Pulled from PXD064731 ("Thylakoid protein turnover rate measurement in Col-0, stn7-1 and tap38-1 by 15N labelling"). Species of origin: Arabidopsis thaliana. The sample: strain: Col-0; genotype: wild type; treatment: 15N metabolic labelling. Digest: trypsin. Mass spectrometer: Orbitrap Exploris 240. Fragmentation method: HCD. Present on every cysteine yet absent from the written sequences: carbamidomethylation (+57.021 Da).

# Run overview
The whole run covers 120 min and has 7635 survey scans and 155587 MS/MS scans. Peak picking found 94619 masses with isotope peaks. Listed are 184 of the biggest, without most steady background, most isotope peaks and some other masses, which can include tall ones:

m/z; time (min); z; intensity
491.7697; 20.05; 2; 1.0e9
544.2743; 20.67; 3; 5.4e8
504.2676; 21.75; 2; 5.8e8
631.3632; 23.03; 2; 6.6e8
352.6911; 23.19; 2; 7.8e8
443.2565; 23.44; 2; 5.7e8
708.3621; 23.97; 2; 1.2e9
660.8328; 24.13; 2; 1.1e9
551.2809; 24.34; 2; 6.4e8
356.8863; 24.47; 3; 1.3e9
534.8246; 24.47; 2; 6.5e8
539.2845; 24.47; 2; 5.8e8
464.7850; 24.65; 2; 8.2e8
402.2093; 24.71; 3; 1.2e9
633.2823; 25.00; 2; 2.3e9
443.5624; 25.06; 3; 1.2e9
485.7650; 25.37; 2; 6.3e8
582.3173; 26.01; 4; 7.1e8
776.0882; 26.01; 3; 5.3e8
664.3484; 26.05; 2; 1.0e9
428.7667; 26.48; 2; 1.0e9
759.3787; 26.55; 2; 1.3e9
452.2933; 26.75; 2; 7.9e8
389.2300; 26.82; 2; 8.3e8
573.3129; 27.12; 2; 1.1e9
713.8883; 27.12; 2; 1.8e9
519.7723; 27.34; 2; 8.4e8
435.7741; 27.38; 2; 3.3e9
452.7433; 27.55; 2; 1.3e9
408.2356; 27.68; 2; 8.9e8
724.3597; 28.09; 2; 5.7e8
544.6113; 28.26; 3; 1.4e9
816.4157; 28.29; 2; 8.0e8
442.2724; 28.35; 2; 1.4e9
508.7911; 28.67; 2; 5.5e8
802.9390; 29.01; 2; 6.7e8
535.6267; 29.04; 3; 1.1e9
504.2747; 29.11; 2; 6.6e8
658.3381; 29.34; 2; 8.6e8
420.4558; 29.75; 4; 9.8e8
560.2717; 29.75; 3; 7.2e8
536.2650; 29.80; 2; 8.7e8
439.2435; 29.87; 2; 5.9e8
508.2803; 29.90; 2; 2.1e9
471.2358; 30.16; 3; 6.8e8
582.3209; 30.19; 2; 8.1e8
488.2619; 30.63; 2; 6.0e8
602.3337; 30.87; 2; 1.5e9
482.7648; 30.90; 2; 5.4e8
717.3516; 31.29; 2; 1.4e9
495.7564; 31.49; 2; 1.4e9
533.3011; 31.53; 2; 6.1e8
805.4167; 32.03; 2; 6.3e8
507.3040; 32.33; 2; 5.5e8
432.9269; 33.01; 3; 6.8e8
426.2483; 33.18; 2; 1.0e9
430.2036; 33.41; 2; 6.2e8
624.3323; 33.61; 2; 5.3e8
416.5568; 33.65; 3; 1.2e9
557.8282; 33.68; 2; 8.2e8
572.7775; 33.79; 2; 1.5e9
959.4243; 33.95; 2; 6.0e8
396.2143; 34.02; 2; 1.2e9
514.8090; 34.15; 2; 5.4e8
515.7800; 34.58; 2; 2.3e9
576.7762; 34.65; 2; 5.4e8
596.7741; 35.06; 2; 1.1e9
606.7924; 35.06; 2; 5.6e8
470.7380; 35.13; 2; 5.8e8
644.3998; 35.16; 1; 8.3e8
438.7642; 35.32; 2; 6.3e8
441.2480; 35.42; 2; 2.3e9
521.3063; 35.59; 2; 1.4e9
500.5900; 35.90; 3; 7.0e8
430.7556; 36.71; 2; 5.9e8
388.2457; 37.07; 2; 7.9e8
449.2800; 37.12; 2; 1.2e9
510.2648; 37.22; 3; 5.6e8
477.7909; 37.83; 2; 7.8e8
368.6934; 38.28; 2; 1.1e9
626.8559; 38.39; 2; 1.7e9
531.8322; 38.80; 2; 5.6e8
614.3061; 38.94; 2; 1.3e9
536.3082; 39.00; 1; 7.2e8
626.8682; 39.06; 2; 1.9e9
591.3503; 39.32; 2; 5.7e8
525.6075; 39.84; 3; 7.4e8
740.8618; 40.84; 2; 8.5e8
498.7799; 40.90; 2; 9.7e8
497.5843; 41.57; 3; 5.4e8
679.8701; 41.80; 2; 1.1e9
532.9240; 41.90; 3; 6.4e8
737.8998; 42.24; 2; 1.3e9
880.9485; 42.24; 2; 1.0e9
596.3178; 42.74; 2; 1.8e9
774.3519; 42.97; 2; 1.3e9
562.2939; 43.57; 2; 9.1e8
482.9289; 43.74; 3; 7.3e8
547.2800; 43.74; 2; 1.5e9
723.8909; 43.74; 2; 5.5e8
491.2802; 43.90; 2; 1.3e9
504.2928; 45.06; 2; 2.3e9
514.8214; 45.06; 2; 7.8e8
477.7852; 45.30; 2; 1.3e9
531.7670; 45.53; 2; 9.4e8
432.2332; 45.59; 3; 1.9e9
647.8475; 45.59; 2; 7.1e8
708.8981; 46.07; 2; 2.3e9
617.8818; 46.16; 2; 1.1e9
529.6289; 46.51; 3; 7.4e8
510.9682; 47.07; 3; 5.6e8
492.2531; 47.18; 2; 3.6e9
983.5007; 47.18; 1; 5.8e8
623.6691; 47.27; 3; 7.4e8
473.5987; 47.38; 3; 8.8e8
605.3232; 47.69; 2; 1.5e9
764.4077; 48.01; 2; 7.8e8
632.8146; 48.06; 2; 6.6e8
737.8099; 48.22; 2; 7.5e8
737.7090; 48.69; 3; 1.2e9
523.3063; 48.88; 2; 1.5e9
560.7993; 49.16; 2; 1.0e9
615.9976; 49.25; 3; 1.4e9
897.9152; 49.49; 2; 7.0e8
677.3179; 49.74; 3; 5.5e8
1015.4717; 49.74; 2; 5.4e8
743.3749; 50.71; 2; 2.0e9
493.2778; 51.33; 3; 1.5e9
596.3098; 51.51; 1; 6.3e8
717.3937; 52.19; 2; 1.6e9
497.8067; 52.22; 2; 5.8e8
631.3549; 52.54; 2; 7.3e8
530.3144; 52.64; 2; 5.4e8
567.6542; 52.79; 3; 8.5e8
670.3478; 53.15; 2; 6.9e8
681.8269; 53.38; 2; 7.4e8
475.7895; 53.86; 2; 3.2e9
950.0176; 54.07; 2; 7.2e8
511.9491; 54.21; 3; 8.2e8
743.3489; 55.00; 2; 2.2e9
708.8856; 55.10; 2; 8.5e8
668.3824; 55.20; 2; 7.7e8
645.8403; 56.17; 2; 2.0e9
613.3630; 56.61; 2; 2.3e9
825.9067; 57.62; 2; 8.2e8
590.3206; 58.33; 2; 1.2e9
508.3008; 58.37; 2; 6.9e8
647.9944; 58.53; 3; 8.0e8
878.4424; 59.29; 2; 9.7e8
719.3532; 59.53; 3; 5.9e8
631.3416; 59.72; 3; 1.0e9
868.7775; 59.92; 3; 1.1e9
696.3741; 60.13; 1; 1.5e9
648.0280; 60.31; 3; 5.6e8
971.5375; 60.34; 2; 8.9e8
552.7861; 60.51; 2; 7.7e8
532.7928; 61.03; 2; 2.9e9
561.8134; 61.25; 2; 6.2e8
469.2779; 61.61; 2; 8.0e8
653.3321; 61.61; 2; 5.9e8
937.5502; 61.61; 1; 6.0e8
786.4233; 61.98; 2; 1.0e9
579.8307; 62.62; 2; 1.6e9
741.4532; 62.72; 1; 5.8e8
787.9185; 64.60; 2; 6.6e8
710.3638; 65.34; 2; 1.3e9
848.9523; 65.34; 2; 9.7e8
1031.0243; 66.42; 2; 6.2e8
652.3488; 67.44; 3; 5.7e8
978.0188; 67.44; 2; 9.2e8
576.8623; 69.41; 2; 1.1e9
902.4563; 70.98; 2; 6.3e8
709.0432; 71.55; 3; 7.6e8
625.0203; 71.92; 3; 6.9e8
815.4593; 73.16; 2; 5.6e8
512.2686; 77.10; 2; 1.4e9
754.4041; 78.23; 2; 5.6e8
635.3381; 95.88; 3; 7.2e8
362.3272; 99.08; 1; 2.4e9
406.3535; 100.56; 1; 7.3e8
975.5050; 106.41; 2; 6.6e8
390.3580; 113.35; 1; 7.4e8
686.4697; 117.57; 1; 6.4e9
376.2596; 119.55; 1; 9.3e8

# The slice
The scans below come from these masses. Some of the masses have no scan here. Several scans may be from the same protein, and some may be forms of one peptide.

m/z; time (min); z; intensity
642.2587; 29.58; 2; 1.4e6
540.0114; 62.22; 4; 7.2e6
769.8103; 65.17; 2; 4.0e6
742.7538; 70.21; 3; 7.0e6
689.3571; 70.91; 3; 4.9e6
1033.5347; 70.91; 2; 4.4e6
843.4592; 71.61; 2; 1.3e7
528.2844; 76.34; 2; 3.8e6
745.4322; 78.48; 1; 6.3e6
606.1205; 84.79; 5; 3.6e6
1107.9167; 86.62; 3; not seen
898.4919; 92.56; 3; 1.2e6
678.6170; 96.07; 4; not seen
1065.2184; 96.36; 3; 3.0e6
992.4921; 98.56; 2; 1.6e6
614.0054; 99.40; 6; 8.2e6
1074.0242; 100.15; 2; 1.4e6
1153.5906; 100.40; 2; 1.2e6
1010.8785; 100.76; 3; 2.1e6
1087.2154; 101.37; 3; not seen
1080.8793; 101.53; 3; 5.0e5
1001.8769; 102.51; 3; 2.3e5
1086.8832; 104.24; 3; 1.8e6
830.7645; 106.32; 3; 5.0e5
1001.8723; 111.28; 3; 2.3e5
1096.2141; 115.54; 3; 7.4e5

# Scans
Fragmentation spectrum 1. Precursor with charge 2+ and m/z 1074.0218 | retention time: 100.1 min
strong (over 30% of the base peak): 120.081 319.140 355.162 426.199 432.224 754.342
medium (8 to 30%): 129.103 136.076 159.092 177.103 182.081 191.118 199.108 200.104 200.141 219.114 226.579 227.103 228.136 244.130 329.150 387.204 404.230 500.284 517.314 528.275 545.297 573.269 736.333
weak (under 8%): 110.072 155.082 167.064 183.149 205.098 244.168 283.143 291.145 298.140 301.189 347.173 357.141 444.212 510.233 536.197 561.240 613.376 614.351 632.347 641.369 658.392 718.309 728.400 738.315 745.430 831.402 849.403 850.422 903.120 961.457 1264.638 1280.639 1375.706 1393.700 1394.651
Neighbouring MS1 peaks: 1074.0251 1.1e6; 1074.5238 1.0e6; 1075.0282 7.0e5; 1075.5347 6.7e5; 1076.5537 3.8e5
What each peak is: y1 +Y = 182.081, y2 +F = 329.150, y6 = 754.342, b2 +GF = 205.098, b3 +N = 319.140, b4 +L = 432.224, b6 +IL = 658.392, b7 +S = 745.430, b13 = 1393.700, y4-H2O = 510.233, y6-H2O = 736.333, b6-NH3 = 641.369, b7-NH3 = 728.400, a2 = 177.103, a3 = 291.145, a4 = 404.230, internal-AF-CO = 191.118, internal-PE-CO = 199.108, internal-QA = 200.104, internal-NL-CO = 200.141, internal-AF = 219.114, internal-PE = 227.103, internal-NL = 228.136, internal-QAF = 347.173, internal-PEQ = 355.162, internal-PEQA = 426.199, internal-PEQAF = 573.269, immonium F = 120.081, immonium Y = 136.076
Ranked matches:
#1 GFNLILSGEFDSLPEQAFY, probability 99%
Source protein: ATP synthase subunit beta, chloroplastic (atpB, P19366)

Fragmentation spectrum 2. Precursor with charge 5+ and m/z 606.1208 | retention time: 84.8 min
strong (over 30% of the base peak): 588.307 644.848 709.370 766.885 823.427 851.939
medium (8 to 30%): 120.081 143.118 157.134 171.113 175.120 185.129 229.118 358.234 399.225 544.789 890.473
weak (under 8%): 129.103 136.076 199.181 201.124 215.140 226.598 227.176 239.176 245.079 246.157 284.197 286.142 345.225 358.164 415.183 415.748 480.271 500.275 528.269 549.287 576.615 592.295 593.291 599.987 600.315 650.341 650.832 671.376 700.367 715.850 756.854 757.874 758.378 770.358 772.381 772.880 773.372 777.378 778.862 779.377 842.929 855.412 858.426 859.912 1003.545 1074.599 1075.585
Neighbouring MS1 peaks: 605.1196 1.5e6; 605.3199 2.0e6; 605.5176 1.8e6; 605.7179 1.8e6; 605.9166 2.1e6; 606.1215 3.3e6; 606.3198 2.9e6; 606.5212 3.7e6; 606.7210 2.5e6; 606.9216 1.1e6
What each peak is: nothing assigned
Ranked matches: no peptide assigned

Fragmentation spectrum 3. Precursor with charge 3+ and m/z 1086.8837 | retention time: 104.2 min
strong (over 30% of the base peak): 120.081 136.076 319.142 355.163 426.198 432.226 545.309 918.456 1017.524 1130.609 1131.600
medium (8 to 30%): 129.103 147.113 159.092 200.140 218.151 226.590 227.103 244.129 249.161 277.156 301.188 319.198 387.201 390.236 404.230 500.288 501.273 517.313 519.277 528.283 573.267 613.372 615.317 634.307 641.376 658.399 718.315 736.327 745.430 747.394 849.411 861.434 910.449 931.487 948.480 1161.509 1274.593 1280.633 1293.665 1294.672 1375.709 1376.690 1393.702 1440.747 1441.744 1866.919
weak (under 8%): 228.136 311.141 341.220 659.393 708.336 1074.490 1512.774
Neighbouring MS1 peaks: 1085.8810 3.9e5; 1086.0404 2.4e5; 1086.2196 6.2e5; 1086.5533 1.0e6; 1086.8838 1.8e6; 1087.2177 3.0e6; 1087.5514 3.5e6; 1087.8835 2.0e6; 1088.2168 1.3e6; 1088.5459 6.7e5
Relative to scan 1, the neutral mass is about 1111.60 Da heavier. The peaks in common include scan 1's b3, b4, b6, b7 and b13. Moved by the same mass: scan 1's y1 to 1293.665 (y12 here), y2 to 1440.747 (y13 here).
What each peak is: y1 +K = 147.113, y2 +A = 218.151, y3 +T = 319.198, y4 +A = 390.236, y5 +E = 519.277, y6 +D = 634.307, y7 +I = 747.394, y8 +N = 861.434, y9 +G = 918.456, y10 +V = 1017.524, y11 +L = 1130.609, y12 +Y = 1293.665, y13 +F = 1440.747, b3 +GFN = 319.142, b4 +L = 432.226, b5 +I = 545.309, b6 +L = 658.399, b7 +S = 745.430, b9 +GE = 931.487, b12 +FDS = 1280.633, b13 +L = 1393.702, y1-H2O = 129.103, y2-H2O = 200.140, y3-H2O = 301.188, y5-H2O = 501.273, b5-NH3 = 528.283, b6-NH3 = 641.376, b13-H2O = 1375.709, b13-NH3 = 1376.690, a4 = 404.230, a5 = 517.313, internal-PE = 227.103, internal-NL = 228.136, internal-ATA = 244.129, internal-YL-CO = 249.161, internal-YL = 277.156, internal-FY = 311.141, internal-NLI = 341.220, internal-PEQ = 355.163, internal-PEQA = 426.198, internal-PEQAF = 573.267, immonium F = 120.081, immonium Y = 136.076, y12 isotope = 1294.672, y13 isotope = 1441.744
Ranked matches:
#1 GFNLILSGEFDSLPEQAFYLVGNIDEATAK, probability 99%
Source protein: ATP synthase subunit beta, chloroplastic (atpB, P19366)

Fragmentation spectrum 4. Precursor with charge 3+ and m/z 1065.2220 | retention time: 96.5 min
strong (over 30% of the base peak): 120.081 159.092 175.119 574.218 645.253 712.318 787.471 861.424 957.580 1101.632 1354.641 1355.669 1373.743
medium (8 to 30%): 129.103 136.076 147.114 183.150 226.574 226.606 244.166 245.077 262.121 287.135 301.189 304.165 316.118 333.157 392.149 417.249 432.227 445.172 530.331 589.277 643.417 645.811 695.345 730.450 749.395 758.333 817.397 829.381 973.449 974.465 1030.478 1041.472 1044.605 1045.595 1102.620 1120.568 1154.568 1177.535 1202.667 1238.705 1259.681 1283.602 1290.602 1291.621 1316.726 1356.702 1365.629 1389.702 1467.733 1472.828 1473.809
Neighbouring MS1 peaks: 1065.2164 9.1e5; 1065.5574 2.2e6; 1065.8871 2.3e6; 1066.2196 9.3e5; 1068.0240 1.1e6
What each peak is: y1 +R = 175.119, y2 +E = 304.165, y3 +L = 417.249, y4 +L = 530.331, y5 +L = 643.417, y6 +S = 730.450, y7 +G = 787.471, y9 +GL = 957.580, y10 +S = 1044.605, y11 +G = 1101.632, y12 +T = 1202.667, y13 +G = 1259.681, y14 +G = 1316.726, y15 +G = 1373.743, y16 +V = 1472.828, b9 = 973.449, b10 +G = 1030.478, b11 +F = 1177.535, b12 +L = 1290.602, b13 +V = 1389.702, y2-NH3 = 287.135, y15-NH3 = 1356.702, internal-FN = 262.121, internal-QGF = 333.157, internal-VFNA = 432.227, immonium F = 120.081
Ranked matches:
#1 LADNCTGLQGFLVFNAVGGGTGSGLGSLLLER, probability 99%
Source protein: Tubulin alpha-2 chain (TUBA2, B9DGT7) (or a close relative)

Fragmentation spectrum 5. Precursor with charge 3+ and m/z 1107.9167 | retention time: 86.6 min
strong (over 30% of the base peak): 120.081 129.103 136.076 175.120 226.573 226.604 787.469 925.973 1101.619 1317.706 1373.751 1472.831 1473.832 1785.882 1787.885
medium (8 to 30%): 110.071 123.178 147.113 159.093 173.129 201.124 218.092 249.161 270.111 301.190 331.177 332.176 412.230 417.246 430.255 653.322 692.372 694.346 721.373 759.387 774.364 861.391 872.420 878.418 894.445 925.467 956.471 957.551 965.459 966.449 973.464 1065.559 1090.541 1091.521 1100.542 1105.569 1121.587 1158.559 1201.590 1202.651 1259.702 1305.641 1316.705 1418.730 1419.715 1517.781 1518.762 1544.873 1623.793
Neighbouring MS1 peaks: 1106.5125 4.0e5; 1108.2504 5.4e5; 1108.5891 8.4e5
Compared with scan 4, the neutral mass is about 128.08 Da heavier. Shared peaks include scan 4's y3, y7, y11, y12, y13, y14, y15 and y16. Moved by the same mass: that scan's b10 to 1158.559 (b11 here), b11 to 1305.641 (b12 here), b13 to 1517.781 (b14 here).
What each peak is: y1 +R = 175.120, y3 +LE = 417.246, y7 = 787.469, y11 = 1101.619, y12 +T = 1202.651, y13 +G = 1259.702, y14 +G = 1316.705, y15 +G = 1373.751, y16 +V = 1472.831, b9 = 973.464, b11 +QG = 1158.559, b12 +F = 1305.641, b12^2 = 653.322, b13 +L = 1418.730, b14 +V = 1517.781, b14^2 = 759.387, b17^2 +FNA = 925.467, immonium F = 120.081, b17^2 isotope = 925.973, y14 isotope = 1317.706, y16 isotope = 1473.832
Ranked matches:
#1 KLADNCTGLQGFLVFNAVGGGTGSGLGSLLLER, probability 90%
Source protein: Tubulin alpha-2 chain (TUBA2, B9DGT7) (or a close relative)

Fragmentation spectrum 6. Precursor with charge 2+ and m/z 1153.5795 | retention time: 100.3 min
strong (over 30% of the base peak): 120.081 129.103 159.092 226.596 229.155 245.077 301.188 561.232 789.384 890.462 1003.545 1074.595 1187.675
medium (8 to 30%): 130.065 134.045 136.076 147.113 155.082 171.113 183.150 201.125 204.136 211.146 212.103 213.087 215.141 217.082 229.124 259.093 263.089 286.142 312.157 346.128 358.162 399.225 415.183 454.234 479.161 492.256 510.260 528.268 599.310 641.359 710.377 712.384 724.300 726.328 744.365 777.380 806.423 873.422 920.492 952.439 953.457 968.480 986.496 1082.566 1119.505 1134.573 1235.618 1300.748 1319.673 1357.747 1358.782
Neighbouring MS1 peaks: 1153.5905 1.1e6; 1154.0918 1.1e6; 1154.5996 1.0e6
What each peak is: y1 +D = 134.045, y2 +E = 263.089, y4 +SE = 479.161, y10 = 1119.505, b6 = 777.380, b7 +I = 890.462, b8 +I = 1003.545, b9 +A = 1074.595, b10 +I = 1187.675, b11 +L = 1300.748, b12 +G = 1357.747, y2-H2O = 245.077, b7-NH3 = 873.422, internal-GLD = 286.142, internal-LDE = 358.162, internal-LGLD = 399.225, internal-GLDE = 415.183, immonium Y = 136.076
Ranked matches:
#1 YKELQDIIAILGLDELSEED, probability 99%
Source protein: ATP synthase subunit beta, chloroplastic (atpB, P19366)

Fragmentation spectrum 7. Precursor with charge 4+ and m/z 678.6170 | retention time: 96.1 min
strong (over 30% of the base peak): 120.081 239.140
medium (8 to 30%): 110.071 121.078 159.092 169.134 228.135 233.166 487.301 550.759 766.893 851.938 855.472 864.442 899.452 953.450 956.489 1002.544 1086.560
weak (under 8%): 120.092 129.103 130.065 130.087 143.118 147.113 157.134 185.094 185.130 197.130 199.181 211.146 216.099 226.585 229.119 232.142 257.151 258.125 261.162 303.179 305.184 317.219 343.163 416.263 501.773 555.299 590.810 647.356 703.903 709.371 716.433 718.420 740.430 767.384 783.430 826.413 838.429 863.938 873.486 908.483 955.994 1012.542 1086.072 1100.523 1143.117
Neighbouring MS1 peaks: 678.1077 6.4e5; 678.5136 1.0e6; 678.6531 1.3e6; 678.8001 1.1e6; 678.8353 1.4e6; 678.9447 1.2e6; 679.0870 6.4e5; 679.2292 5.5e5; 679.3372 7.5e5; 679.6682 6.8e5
What each peak is: y12^2 = 709.371, y13^2 +D = 766.893, y15^2 +GL = 851.938, y16^2 +L = 908.483, b7 = 783.430
Ranked matches:
#1 ELQDIIAILGLDELSEEDRLTVAR, probability 60%
#2 something unlisted, probability 40%
Source protein: ATP synthase subunit beta, chloroplastic (atpB, P19366), if the peptide is right

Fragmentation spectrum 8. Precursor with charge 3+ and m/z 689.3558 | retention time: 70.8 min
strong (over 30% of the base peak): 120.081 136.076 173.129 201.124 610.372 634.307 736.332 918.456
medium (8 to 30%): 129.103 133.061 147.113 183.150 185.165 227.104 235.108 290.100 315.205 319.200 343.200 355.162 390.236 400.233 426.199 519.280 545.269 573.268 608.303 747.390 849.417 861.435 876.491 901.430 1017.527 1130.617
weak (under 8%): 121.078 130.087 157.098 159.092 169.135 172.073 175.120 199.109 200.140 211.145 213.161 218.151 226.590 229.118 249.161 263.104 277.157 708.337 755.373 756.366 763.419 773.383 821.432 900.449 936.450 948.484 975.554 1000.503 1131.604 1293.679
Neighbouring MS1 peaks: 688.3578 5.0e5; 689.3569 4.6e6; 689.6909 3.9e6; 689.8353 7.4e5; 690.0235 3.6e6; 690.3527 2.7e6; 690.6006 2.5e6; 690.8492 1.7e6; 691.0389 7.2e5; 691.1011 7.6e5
Relative to scan 3, this peptide measures about 1192.58 Da lighter. The peaks in common include scan 3's y5, y6, y7, y8, y9, y10, y11 and y12. Shifted by that mass: scan 3's b13 to 201.124 (b2 here).
What each peak is: y1 +K = 147.113, y2 +A = 218.151, y3 +T = 319.200, y4 +A = 390.236, y5 +E = 519.280, y6 +D = 634.307, y7 +I = 747.390, y8 +N = 861.435, y9 +G = 918.456, y10 +V = 1017.527, y11 +L = 1130.617, y12 +Y = 1293.679, b2 +SL = 201.124, b7 = 773.383, b8 +Y = 936.450, y1-H2O = 129.103, y1-NH3 = 130.087, y2-H2O = 200.140, y9-H2O = 900.449, y9-NH3 = 901.430, y10-NH3 = 1000.503, b6-H2O = 608.303, b7-H2O = 755.373, b7-NH3 = 756.366, a2 = 173.129, internal-VG = 157.098, internal-GN = 172.073, internal-LP-CO = 183.150, internal-LV-CO = 185.165, internal-PE-CO = 199.109, internal-LP = 211.145, internal-LV = 213.161, internal-PE = 227.104, internal-ID = 229.118, internal-YL-CO = 249.161, internal-YL = 277.157, internal-PEQ = 355.162, internal-PEQA = 426.199, internal-PEQAF = 573.268, internal-PEQAFY = 736.332, immonium F = 120.081, immonium Y = 136.076
Ranked matches:
#1 SLPEQAFYLVGNIDEATAK, probability 99%
Source protein: ATP synthase subunit beta, chloroplastic (atpB, P19366)

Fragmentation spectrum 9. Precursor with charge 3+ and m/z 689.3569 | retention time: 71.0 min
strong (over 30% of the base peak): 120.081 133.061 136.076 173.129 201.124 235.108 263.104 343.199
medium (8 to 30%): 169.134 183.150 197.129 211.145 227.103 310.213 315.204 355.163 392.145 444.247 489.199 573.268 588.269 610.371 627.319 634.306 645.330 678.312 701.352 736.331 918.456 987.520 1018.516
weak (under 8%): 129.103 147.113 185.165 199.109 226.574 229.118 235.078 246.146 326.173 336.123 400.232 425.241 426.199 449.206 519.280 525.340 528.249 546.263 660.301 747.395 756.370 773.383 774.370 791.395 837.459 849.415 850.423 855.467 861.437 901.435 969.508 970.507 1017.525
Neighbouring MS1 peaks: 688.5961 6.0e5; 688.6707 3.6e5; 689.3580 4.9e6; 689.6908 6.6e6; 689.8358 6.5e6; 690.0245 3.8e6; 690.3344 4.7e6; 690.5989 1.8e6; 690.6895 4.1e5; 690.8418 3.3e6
Same precursor as scan 8 and at about the same time. Recurring here: scan 8's b7, y1, y5, y6, y7, y8, y9 and y10.
What each peak is: y1 +K = 147.113, y5 = 519.280, y6 +D = 634.306, y7 +I = 747.395, y8 +N = 861.437, y9 +G = 918.456, y10 +V = 1017.525, b2 +SL = 201.124, b7 = 773.383, y1-H2O = 129.103, y9-NH3 = 901.435, a2 = 173.129, internal-PEQ = 355.163, internal-PEQA = 426.199, internal-PEQAF = 573.268, internal-PEQAFY = 736.331, immonium F = 120.081, immonium Y = 136.076
Ranked matches:
#1 SLPEQAFYLVGNIDEATAK, probability 99%
Source protein: ATP synthase subunit beta, chloroplastic (atpB, P19366)

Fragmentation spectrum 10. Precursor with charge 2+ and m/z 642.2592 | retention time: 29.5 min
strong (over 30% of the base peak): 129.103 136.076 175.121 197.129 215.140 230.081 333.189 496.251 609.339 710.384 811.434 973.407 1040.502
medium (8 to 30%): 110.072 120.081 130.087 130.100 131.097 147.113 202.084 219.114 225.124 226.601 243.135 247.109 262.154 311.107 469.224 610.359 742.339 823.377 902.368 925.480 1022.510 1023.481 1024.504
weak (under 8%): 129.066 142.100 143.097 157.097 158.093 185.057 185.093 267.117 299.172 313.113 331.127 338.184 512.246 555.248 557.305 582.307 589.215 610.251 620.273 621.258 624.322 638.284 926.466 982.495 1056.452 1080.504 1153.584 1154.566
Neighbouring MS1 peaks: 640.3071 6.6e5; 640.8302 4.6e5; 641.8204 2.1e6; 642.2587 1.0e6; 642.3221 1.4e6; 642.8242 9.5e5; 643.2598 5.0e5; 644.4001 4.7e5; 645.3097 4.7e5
What each peak is: y1 +R = 175.121, y2 +Y = 338.184, y3 +M = 469.224, y4 +L = 582.307, y5 +C = 742.339, y6 +C = 902.368, y7 +A = 973.407, b2 +YM(ox) = 311.107, y1-NH3 = 158.093, y8-CH4SO = 1056.452, b2-CH4SO = 247.109, immonium Y = 136.076
Ranked matches:
#1 YM(ox)ACCLMYR, probability 99%
Source protein: Tubulin alpha-2 chain (TUBA2, B9DGT7) (or a close relative)
Probably co-isolated: ELDNTTLYASR/2 at m/z 641.82, with b2 = 243.135, y2 = 262.154, y3 = 333.189, y4 = 496.251, y5 = 609.339, y6 = 710.384, y7 = 811.434, y8 = 925.480, y9 = 1040.502, y10 = 1153.584

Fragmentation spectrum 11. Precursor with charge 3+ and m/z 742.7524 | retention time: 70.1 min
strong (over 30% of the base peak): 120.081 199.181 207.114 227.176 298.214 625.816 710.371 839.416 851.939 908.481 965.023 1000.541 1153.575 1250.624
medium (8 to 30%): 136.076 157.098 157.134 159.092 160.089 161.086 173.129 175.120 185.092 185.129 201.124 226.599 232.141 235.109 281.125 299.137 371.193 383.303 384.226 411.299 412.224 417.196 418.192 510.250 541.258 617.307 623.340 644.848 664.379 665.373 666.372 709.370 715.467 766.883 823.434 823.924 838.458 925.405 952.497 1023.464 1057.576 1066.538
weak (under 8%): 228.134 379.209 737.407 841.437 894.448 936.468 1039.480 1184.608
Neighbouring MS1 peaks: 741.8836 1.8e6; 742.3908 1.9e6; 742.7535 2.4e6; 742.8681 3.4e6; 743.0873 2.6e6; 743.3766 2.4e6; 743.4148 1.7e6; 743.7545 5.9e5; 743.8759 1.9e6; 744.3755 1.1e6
What each peak is: y1 +R = 175.120, y6 = 715.467, y11^2 = 644.848, y12^2 +E = 709.370, y13^2 +D = 766.883, y14^2 +L = 823.434, y15^2 +G = 851.939, y16^2 +L = 908.481, y17^2 +I = 965.023, y18^2 +A = 1000.541, b2 +II = 227.176, b3 +A = 298.214, b4 +I = 411.299, a2 = 199.181, a4 = 383.303, internal-IA-CO = 157.134, internal-LS-CO = 173.129, internal-IA = 185.129, internal-LS = 201.124
Ranked matches:
#1 IIAILGLDELSEEDRLTVAR, probability 99%
Source protein: ATP synthase subunit beta, chloroplastic (atpB, P19366)

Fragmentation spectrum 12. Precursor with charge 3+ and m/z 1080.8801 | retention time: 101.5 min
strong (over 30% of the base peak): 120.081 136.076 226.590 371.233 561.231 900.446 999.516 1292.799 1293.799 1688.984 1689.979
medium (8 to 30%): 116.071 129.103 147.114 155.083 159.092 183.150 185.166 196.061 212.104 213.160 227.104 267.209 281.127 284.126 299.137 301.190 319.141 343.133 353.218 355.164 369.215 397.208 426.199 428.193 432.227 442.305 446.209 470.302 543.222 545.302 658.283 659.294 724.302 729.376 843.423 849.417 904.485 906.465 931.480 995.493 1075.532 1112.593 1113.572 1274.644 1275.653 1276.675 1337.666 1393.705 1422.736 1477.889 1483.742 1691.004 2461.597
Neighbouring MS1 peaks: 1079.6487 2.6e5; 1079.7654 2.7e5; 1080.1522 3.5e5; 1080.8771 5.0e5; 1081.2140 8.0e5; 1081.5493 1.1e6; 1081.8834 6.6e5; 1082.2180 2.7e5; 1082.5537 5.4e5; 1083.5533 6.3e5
What each peak is: y1 +K = 147.114, y3 +T(-h2o)A = 301.190, y7 = 729.376, y8 +N = 843.423, y9 +G = 900.446, y10 +V = 999.516, y11 +L = 1112.593, y12 +Y = 1275.653, y13 +F = 1422.736, b3 +GFN = 319.141, b4 +L = 432.227, b5 +I = 545.302, b9 = 931.480, b13 = 1393.705, y1-H2O = 129.103, internal-EAT(-h2o) = 284.126, internal-PEQ = 355.164, internal-PEQA = 426.199, immonium F = 120.081, immonium Y = 136.076
Ranked matches:
#1 GFNLILSGEFDSLPEQAFYLVGNIDEAT(-h2o)AK, probability 35%
#2 something unlisted, probability 65%
Source protein: ATP synthase subunit beta, chloroplastic (atpB, P19366), if the peptide is right

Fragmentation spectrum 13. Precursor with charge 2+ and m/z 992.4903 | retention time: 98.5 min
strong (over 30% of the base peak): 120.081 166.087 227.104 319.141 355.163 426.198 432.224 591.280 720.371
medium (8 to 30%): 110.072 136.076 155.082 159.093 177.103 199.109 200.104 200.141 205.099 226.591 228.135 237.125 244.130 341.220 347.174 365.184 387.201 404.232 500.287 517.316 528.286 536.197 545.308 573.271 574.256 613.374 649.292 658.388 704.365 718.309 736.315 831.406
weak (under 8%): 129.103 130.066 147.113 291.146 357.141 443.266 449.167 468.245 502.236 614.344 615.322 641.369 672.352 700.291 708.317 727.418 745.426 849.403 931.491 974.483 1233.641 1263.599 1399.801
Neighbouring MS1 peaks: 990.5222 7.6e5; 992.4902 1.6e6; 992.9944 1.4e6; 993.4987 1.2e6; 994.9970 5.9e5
Relative to scan 1, this peptide measures about 163.06 Da lighter. Recurring here: that scan's b2, b3, b4, b6 and b7. Moved by the same mass: scan 1's y2 to 166.087 (y1 here), y6 to 591.280 (y5 here).
What each peak is: y1 +F = 166.087, y2 +A = 237.125, y3 +Q = 365.184, y5 +PE = 591.280, y6 +L = 704.365, b2 +GF = 205.099, b3 +N = 319.141, b4 +L = 432.224, b5 +I = 545.308, b6 +L = 658.388, b7 +S = 745.426, b9 +GE = 931.491, y3-H2O = 347.174, y5-H2O = 573.271, y5-NH3 = 574.256, b5-NH3 = 528.286, b6-NH3 = 641.369, b7-H2O = 727.418, b12-NH3 = 1263.599, a2 = 177.103, a3 = 291.146, a4 = 404.232, a5 = 517.316, internal-PE-CO = 199.109, internal-QA = 200.104, internal-NL-CO = 200.141, internal-PE = 227.104, internal-NL = 228.135, internal-NLI = 341.220, internal-PEQ = 355.163, internal-PEQA = 426.198, internal-GEFD = 449.167, internal-LPEQ = 468.245, immonium F = 120.081
Ranked matches:
#1 GFNLILSGEFDSLPEQAF, probability 99%
Source protein: ATP synthase subunit beta, chloroplastic (atpB, P19366)

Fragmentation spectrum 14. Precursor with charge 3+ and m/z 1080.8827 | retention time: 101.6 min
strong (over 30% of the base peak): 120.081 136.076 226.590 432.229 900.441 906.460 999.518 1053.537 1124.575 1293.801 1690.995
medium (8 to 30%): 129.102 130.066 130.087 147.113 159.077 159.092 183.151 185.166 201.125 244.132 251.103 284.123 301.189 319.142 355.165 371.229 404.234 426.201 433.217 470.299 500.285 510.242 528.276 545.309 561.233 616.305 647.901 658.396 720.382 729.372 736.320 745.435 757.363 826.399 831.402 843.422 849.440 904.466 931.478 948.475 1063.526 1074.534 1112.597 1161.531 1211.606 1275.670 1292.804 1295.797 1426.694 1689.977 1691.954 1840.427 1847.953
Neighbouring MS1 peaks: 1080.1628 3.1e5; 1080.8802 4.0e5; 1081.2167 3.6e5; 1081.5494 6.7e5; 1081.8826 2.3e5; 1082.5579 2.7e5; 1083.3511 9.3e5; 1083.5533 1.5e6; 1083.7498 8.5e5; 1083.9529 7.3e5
Compared with scan 3, the neutral mass is about 18.00 Da lighter. Recurring here: scan 3's b3, b4, b5, b6, b7, b9 and y1. Shifted by that mass: that scan's y3 to 301.189, y6 to 616.305, y8 to 843.422, y9 to 900.441, y10 to 999.518.
What each peak is: y1 +K = 147.113, y3 +T(-h2o)A = 301.189, y6 +DEA = 616.305, y7 +I = 729.372, y8 +N = 843.422, y9 +G = 900.441, y10 +V = 999.518, y11 +L = 1112.597, y12 +Y = 1275.670, y17 = 1847.953, b3 +GFN = 319.142, b4 +L = 432.229, b5 +I = 545.309, b6 +L = 658.396, b7 +S = 745.435, b9 +GE = 931.478, y1-H2O = 129.102, y1-NH3 = 130.087, y2-NH3 = 201.125, y8-NH3 = 826.399, y22-NH3^2 = 1211.606, b5-NH3 = 528.276, a4 = 404.234, internal-EAT(-h2o) = 284.123, internal-PEQ = 355.165, internal-ILSG = 371.229, internal-PEQA = 426.201, immonium F = 120.081, immonium Y = 136.076
Ranked matches:
#1 GFNLILSGEFDSLPEQAFYLVGNIDEAT(-h2o)AK, probability 75%
#2 GFNLILSGEFDSLPEQAFYLVGNID(-h2o)EATAK, probability 10%
#3 something unlisted, probability 15%
The site of the modification is ambiguous.
Source protein: ATP synthase subunit beta, chloroplastic (atpB, P19366)

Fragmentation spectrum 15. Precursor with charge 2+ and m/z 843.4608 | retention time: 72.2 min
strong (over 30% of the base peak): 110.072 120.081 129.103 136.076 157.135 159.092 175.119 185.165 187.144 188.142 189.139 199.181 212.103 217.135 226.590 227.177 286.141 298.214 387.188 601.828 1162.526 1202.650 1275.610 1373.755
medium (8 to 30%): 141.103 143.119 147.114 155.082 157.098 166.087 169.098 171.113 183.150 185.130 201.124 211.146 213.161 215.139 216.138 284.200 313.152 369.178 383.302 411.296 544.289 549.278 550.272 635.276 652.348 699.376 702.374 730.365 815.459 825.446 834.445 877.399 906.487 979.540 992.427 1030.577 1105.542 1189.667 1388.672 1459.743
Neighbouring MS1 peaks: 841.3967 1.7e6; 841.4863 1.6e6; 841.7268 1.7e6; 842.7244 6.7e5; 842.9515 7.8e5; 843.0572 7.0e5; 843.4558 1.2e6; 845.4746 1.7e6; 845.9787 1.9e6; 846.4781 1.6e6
Compared with scan 11, the neutral mass is about 540.33 Da lighter. Recurring here: scan 11's b2, b3, b4 and y1. Moved by the same mass, divided by the ion's charge: scan 11's y18^2 to 730.365 (y13^2 here).
What each peak is: y1 +R = 175.119, y5 = 635.276, y7 +EL = 877.399, y8 +D = 992.427, y10 +GL = 1162.526, y11 +L = 1275.610, y12 +I = 1388.672, y13 +A = 1459.743, y13^2 = 730.365, b2 +II = 227.177, b3 +A = 298.214, b4 +I = 411.296, a2 = 199.181, a4 = 383.302, precursor-H2O^2 = 834.445, internal-ILG = 284.200, internal-GLD = 286.141
Ranked matches:
#1 IIAILGLDELSEEDR, probability 99%
Source protein: ATP synthase subunit beta, chloroplastic (atpB, P19366)

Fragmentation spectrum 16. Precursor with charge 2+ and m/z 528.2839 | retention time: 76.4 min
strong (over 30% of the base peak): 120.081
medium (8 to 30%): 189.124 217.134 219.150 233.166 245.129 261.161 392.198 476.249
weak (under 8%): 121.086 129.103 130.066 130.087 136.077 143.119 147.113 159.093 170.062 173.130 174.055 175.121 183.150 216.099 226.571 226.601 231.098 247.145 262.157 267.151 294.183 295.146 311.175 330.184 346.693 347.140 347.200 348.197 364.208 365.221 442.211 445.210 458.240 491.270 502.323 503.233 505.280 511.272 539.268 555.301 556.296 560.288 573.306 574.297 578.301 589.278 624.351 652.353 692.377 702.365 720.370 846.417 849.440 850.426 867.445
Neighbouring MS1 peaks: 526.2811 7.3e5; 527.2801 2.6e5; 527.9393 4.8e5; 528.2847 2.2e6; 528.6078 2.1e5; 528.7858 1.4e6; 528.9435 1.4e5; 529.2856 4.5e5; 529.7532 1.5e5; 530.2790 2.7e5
What each peak is: y2 +VA = 189.124, b2 +FL = 261.161, b3 +S = 348.197, b4 +Q = 476.249, b5 +P = 573.306, b6 +F = 720.370, b7 +F = 867.445, b3-H2O = 330.184, b4-H2O = 458.240, b6-H2O = 702.365, b7-H2O = 849.440, b7-NH3 = 850.426, a2 = 233.166, a6 = 692.377, internal-SQ = 216.099, internal-PF-CO = 217.134, internal-FV-CO = 219.150, internal-PF = 245.129, internal-FV = 247.145, internal-FF-CO = 267.151, internal-FF = 295.146, internal-PFF = 392.198, internal-PFFV = 491.270, immonium F = 120.081, immonium F isotope = 121.086
Ranked matches:
#1 FLSQPFFVA, probability 98%
Source protein: ATP synthase subunit beta, chloroplastic (atpB, P19366)

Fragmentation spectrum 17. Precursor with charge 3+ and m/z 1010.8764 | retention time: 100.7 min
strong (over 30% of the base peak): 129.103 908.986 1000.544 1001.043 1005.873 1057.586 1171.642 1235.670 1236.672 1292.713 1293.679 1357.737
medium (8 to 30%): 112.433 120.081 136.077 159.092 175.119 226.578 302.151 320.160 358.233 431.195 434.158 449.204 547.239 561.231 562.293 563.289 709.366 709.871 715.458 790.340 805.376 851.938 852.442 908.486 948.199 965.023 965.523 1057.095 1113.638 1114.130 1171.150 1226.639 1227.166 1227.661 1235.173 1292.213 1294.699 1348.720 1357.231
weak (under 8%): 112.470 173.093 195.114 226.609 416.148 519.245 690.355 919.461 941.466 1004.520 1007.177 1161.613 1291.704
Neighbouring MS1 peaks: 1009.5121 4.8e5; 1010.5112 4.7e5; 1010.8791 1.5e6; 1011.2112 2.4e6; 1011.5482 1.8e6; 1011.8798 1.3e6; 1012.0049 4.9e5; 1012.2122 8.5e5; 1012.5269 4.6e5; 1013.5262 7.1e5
Against scan 11, this peptide measures about 804.37 Da heavier. Recurring here: that scan's y1, y6, y12^2, y15^2, y16^2, y17^2 and y18^2.
What each peak is: y1 +R = 175.119, y6 = 715.458, y6^2 = 358.233, y12^2 = 709.366, y15^2 +GLD = 851.938, y16^2 +L = 908.486, y17^2 +I = 965.023, y18^2 +A = 1000.544, y19^2 +I = 1057.095, y20^2 +I = 1113.638, y21^2 +D = 1171.150, y22^2 +Q = 1235.173, y23^2 +L = 1291.704, b2 +(fo)-YK = 320.160, b3 +E = 449.204, b4 +L = 562.293, b5 +Q = 690.355, b6 +D = 805.376, y22-NH3^2 = 1226.639, b2-H2O = 302.151, b3-H2O = 431.195, immonium Y = 136.077, y15^2 isotope = 852.442, y16^2 isotope = 908.986, y17^2 isotope = 965.523, y18^2 isotope = 1001.043, y21^2 isotope = 1171.642, y23^2 isotope = 1292.213, y23^2 2nd isotope = 1292.713
Ranked matches:
#1 (fo)-YKELQDIIAILGLDELSEEDRLTVAR, probability 85%
#2 something unlisted, probability 15%
Source protein: ATP synthase subunit beta, chloroplastic (atpB, P19366)

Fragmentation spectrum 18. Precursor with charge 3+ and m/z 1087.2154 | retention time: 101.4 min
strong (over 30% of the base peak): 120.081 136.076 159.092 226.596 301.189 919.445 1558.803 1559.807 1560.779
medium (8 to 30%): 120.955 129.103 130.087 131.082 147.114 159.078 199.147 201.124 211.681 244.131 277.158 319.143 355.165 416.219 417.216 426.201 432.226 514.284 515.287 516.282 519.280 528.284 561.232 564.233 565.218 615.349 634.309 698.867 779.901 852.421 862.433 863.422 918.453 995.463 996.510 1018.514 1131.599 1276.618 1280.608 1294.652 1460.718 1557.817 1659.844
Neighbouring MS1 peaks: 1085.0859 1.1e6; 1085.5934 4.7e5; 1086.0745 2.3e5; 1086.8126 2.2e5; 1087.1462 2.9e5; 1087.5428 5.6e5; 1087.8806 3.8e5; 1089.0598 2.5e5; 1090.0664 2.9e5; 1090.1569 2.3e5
Against scan 3, the neutral mass is about 1.00 Da heavier. Shared peaks include that scan's b3, b4, y1, y5 and y6. Moved by the same mass: that scan's y9 to 919.445, y10 to 1018.514, y11 to 1131.599, y12 to 1294.652.
What each peak is: y1 +K = 147.114, y5 = 519.280, y6 +D = 634.309, y9 +GN(deam)I = 919.445, y10 +V = 1018.514, y11 +L = 1131.599, y12 +Y = 1294.652, b3 +GFN = 319.143, b4 +L = 432.226, y1-H2O = 129.103, y1-NH3 = 130.087, y2-NH3 = 201.124, y3-H2O = 301.189, b5-NH3 = 528.284, internal-ATA = 244.131, internal-PEQ = 355.165, internal-PEQA = 426.201, immonium F = 120.081, immonium Y = 136.076
Ranked matches:
#1 GFNLILSGEFDSLPEQAFYLVGN(deam)IDEATAK, probability 85%
#2 something unlisted, probability 15%
Source protein: ATP synthase subunit beta, chloroplastic (atpB, P19366)

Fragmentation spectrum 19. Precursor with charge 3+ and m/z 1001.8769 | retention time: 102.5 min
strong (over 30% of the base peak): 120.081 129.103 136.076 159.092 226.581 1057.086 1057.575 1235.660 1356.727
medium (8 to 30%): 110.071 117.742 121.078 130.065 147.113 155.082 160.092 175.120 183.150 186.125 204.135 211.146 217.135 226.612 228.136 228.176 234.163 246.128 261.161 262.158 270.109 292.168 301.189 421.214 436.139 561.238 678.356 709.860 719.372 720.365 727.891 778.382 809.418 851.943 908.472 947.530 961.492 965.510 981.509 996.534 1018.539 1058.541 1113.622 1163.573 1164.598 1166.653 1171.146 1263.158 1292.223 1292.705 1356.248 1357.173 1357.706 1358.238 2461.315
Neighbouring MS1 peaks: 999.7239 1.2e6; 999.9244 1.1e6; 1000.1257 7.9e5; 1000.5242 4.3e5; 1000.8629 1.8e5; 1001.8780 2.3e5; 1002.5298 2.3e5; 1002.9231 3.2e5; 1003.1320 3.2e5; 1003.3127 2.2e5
Compared with scan 17, the neutral mass is about 27.00 Da lighter. Recurring here: scan 17's y1, y15^2, y16^2, y19^2, y20^2 and y21^2. Moved by the same mass: scan 17's b6 to 778.382.
What each peak is: y1 +R = 175.120, y15^2 = 851.943, y16^2 +L = 908.472, y19^2 +IAI = 1057.086, y20^2 +I = 1113.622, y21^2 +D = 1171.146, y22^2 +Q(deam) = 1235.660, y23^2 +L = 1292.223, y24^2 +E = 1356.727, b2 +YK = 292.168, b3 +E = 421.214, b6 +LQ(deam)D = 778.382, b9-H2O = 1057.575, b9-NH3 = 1058.541, immonium Y = 136.076
Ranked matches:
#1 YKELQ(deam)DIIAILGLDELSEEDRLTVAR, probability 85%
#2 something unlisted, probability 15%
Source protein: ATP synthase subunit beta, chloroplastic (atpB, P19366)

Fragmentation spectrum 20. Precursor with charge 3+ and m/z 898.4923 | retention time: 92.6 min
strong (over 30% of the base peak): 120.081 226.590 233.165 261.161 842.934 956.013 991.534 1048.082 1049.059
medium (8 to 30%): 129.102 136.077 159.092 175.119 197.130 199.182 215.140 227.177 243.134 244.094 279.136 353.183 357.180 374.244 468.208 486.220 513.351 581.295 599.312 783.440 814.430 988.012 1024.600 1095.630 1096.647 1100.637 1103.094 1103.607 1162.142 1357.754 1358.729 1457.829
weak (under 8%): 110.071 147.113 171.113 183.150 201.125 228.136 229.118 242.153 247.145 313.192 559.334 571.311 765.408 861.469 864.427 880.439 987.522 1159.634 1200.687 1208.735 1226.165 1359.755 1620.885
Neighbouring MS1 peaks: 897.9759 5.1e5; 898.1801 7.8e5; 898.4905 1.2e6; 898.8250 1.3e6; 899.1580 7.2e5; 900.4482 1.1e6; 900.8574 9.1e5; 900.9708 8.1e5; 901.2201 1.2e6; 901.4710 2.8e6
What each peak is: nothing assigned
Ranked matches: not identified

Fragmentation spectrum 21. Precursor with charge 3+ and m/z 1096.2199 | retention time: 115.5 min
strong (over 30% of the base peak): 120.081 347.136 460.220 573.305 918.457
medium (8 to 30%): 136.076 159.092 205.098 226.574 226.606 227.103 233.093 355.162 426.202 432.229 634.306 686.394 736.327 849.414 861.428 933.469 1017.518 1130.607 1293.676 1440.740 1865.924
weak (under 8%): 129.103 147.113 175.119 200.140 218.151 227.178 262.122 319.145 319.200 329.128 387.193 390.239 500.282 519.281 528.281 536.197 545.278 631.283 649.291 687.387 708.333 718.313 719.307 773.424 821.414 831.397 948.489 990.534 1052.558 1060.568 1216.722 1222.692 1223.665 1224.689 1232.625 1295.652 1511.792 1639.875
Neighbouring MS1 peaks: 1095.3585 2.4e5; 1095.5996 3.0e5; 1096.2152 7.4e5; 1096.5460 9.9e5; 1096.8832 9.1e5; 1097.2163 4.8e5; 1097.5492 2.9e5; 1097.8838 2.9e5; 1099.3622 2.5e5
Against scan 3, the neutral mass is about 28.01 Da heavier. The peaks in common include scan 3's y5, y6, y8, y9, y10, y11, y12 and y13. Moved by the same mass: scan 3's b5 to 573.305, b6 to 686.394, b7 to 773.424.
What each peak is: y1 +K = 147.113, y2 +A = 218.151, y3 +T = 319.200, y4 +A = 390.239, y5 +E = 519.281, y6 +D = 634.306, y8 +NI = 861.428, y9 +G = 918.457, y10 +V = 1017.518, y11 +L = 1130.607, y12 +Y = 1293.676, y13 +F = 1440.740, y14 +A = 1511.792, y17 +PEQ = 1865.924, y17^2 = 933.469, b2 +(fo)-GF = 233.093, b3 +N = 347.136, b4 +L = 460.220, b5 +I = 573.305, b6 +L = 686.394, b7 +S = 773.424, y1-H2O = 129.103, y2-H2O = 200.140, b3-H2O = 329.128, a2 = 205.098, a3 = 319.145, internal-PE = 227.103, internal-LI = 227.178, internal-FN = 262.122, internal-PEQ = 355.162, internal-PEQA = 426.202, immonium F = 120.081, immonium Y = 136.076
Ranked matches:
#1 (fo)-GFNLILSGEFDSLPEQAFYLVGNIDEATAK, probability 90%
Source protein: ATP synthase subunit beta, chloroplastic (atpB, P19366)

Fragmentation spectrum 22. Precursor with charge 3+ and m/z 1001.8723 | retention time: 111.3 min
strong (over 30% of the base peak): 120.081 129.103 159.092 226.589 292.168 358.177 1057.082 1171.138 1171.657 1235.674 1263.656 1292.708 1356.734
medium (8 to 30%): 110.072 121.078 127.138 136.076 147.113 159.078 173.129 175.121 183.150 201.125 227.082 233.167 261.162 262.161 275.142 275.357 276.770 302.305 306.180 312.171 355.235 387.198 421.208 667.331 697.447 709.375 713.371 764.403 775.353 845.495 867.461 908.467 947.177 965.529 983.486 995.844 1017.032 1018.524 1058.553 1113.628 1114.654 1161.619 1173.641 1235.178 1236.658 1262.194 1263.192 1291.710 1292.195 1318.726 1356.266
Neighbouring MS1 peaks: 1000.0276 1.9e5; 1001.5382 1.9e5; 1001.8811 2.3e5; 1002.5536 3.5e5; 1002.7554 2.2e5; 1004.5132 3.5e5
The same precursor as scan 19, but 9 min later. Shared peaks include that scan's y1, y16^2, y19^2, y20^2, y21^2, y22^2, y23^2 and y24^2.
What each peak is: y1 +R = 175.121, y12^2 = 709.375, y16^2 = 908.467, y19^2 +IAI = 1057.082, y20^2 +I = 1113.628, y21^2 +D = 1171.138, y22^2 +Q(deam) = 1235.674, y23^2 +L = 1292.195, y24^2 +E = 1356.734, b2 +YK = 292.168, b3 +E = 421.208, y6-H2O = 697.447, b2-NH3 = 275.142, b9-NH3 = 1058.553, internal-AILG = 355.235, immonium Y = 136.076
Ranked matches:
#1 YKELQ(deam)DIIAILGLDELSEEDRLTVAR, probability 80%
#2 YKELQDIIAILGLDELSEEDRLTVAR isolated at M+1, probability 5%
#3 something unlisted, probability 15%
Deamidation and a 13C precursor both add about 1 Da.
Source protein: ATP synthase subunit beta, chloroplastic (atpB, P19366)

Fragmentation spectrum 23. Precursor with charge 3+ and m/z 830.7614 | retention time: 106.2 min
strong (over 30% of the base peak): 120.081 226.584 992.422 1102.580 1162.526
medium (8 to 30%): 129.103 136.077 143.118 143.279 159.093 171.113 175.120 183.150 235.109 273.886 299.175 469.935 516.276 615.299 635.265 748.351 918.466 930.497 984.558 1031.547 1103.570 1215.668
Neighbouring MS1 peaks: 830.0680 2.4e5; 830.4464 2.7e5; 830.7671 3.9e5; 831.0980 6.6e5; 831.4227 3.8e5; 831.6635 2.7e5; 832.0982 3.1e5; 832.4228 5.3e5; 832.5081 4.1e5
What each peak is: nothing assigned
Ranked matches: unidentified

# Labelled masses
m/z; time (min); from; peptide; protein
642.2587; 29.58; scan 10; YM(ox)ACCLMYR; TUBA2 (or a close relative)
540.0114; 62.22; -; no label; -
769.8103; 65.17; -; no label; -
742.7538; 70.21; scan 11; IIAILGLDELSEEDRLTVAR; atpB
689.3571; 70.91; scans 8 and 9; SLPEQAFYLVGNIDEATAK; atpB
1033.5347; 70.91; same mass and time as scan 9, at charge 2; SLPEQAFYLVGNIDEATAK; atpB
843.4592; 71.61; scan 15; IIAILGLDELSEEDR; atpB
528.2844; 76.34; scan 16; FLSQPFFVA; atpB
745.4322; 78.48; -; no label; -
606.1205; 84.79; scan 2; no label; -
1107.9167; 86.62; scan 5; KLADNCTGLQGFLVFNAVGGGTGSGLGSLLLER; TUBA2 (or a close relative)
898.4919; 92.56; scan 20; no label; -
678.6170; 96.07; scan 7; ELQDIIAILGLDELSEEDRLTVAR (uncertain); atpB, if the peptide is right
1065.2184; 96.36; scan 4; LADNCTGLQGFLVFNAVGGGTGSGLGSLLLER; TUBA2 (or a close relative)
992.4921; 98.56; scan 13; GFNLILSGEFDSLPEQAF; atpB
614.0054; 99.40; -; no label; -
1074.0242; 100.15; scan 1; GFNLILSGEFDSLPEQAFY; atpB
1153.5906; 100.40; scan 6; YKELQDIIAILGLDELSEED; atpB
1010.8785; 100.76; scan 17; (fo)-YKELQDIIAILGLDELSEEDRLTVAR; atpB
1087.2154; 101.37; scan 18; GFNLILSGEFDSLPEQAFYLVGN(deam)IDEATAK; atpB
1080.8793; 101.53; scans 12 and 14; GFNLILSGEFDSLPEQAFYLVGNIDEAT(-h2o)AK (site uncertain); atpB
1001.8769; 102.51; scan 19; YKELQ(deam)DIIAILGLDELSEEDRLTVAR; atpB
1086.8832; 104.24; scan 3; GFNLILSGEFDSLPEQAFYLVGNIDEATAK; atpB
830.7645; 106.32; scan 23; no label; -
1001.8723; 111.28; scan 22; YKELQ(deam)DIIAILGLDELSEEDRLTVAR (uncertain); atpB
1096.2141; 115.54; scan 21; (fo)-GFNLILSGEFDSLPEQAFYLVGNIDEATAK; atpB

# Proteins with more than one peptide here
- Scans 1, 3, 6, 8, 9, 11, 13, 14, 15, 16, 17, 18, 19, 21 and 22: 9 peptides of ATP synthase subunit beta, chloroplastic (atpB, P19366). These scans cover residues 398-423, 430-438 and 457-486 of its 498 residues. Scans 7 and 12 may belong here too.
- Scans 4, 5 and 10: 3 peptides of Tubulin alpha-2 chain (TUBA2, B9DGT7). These scans cover residues 124-156 and 312-320 of its 450 residues. Each could also come from a close relative.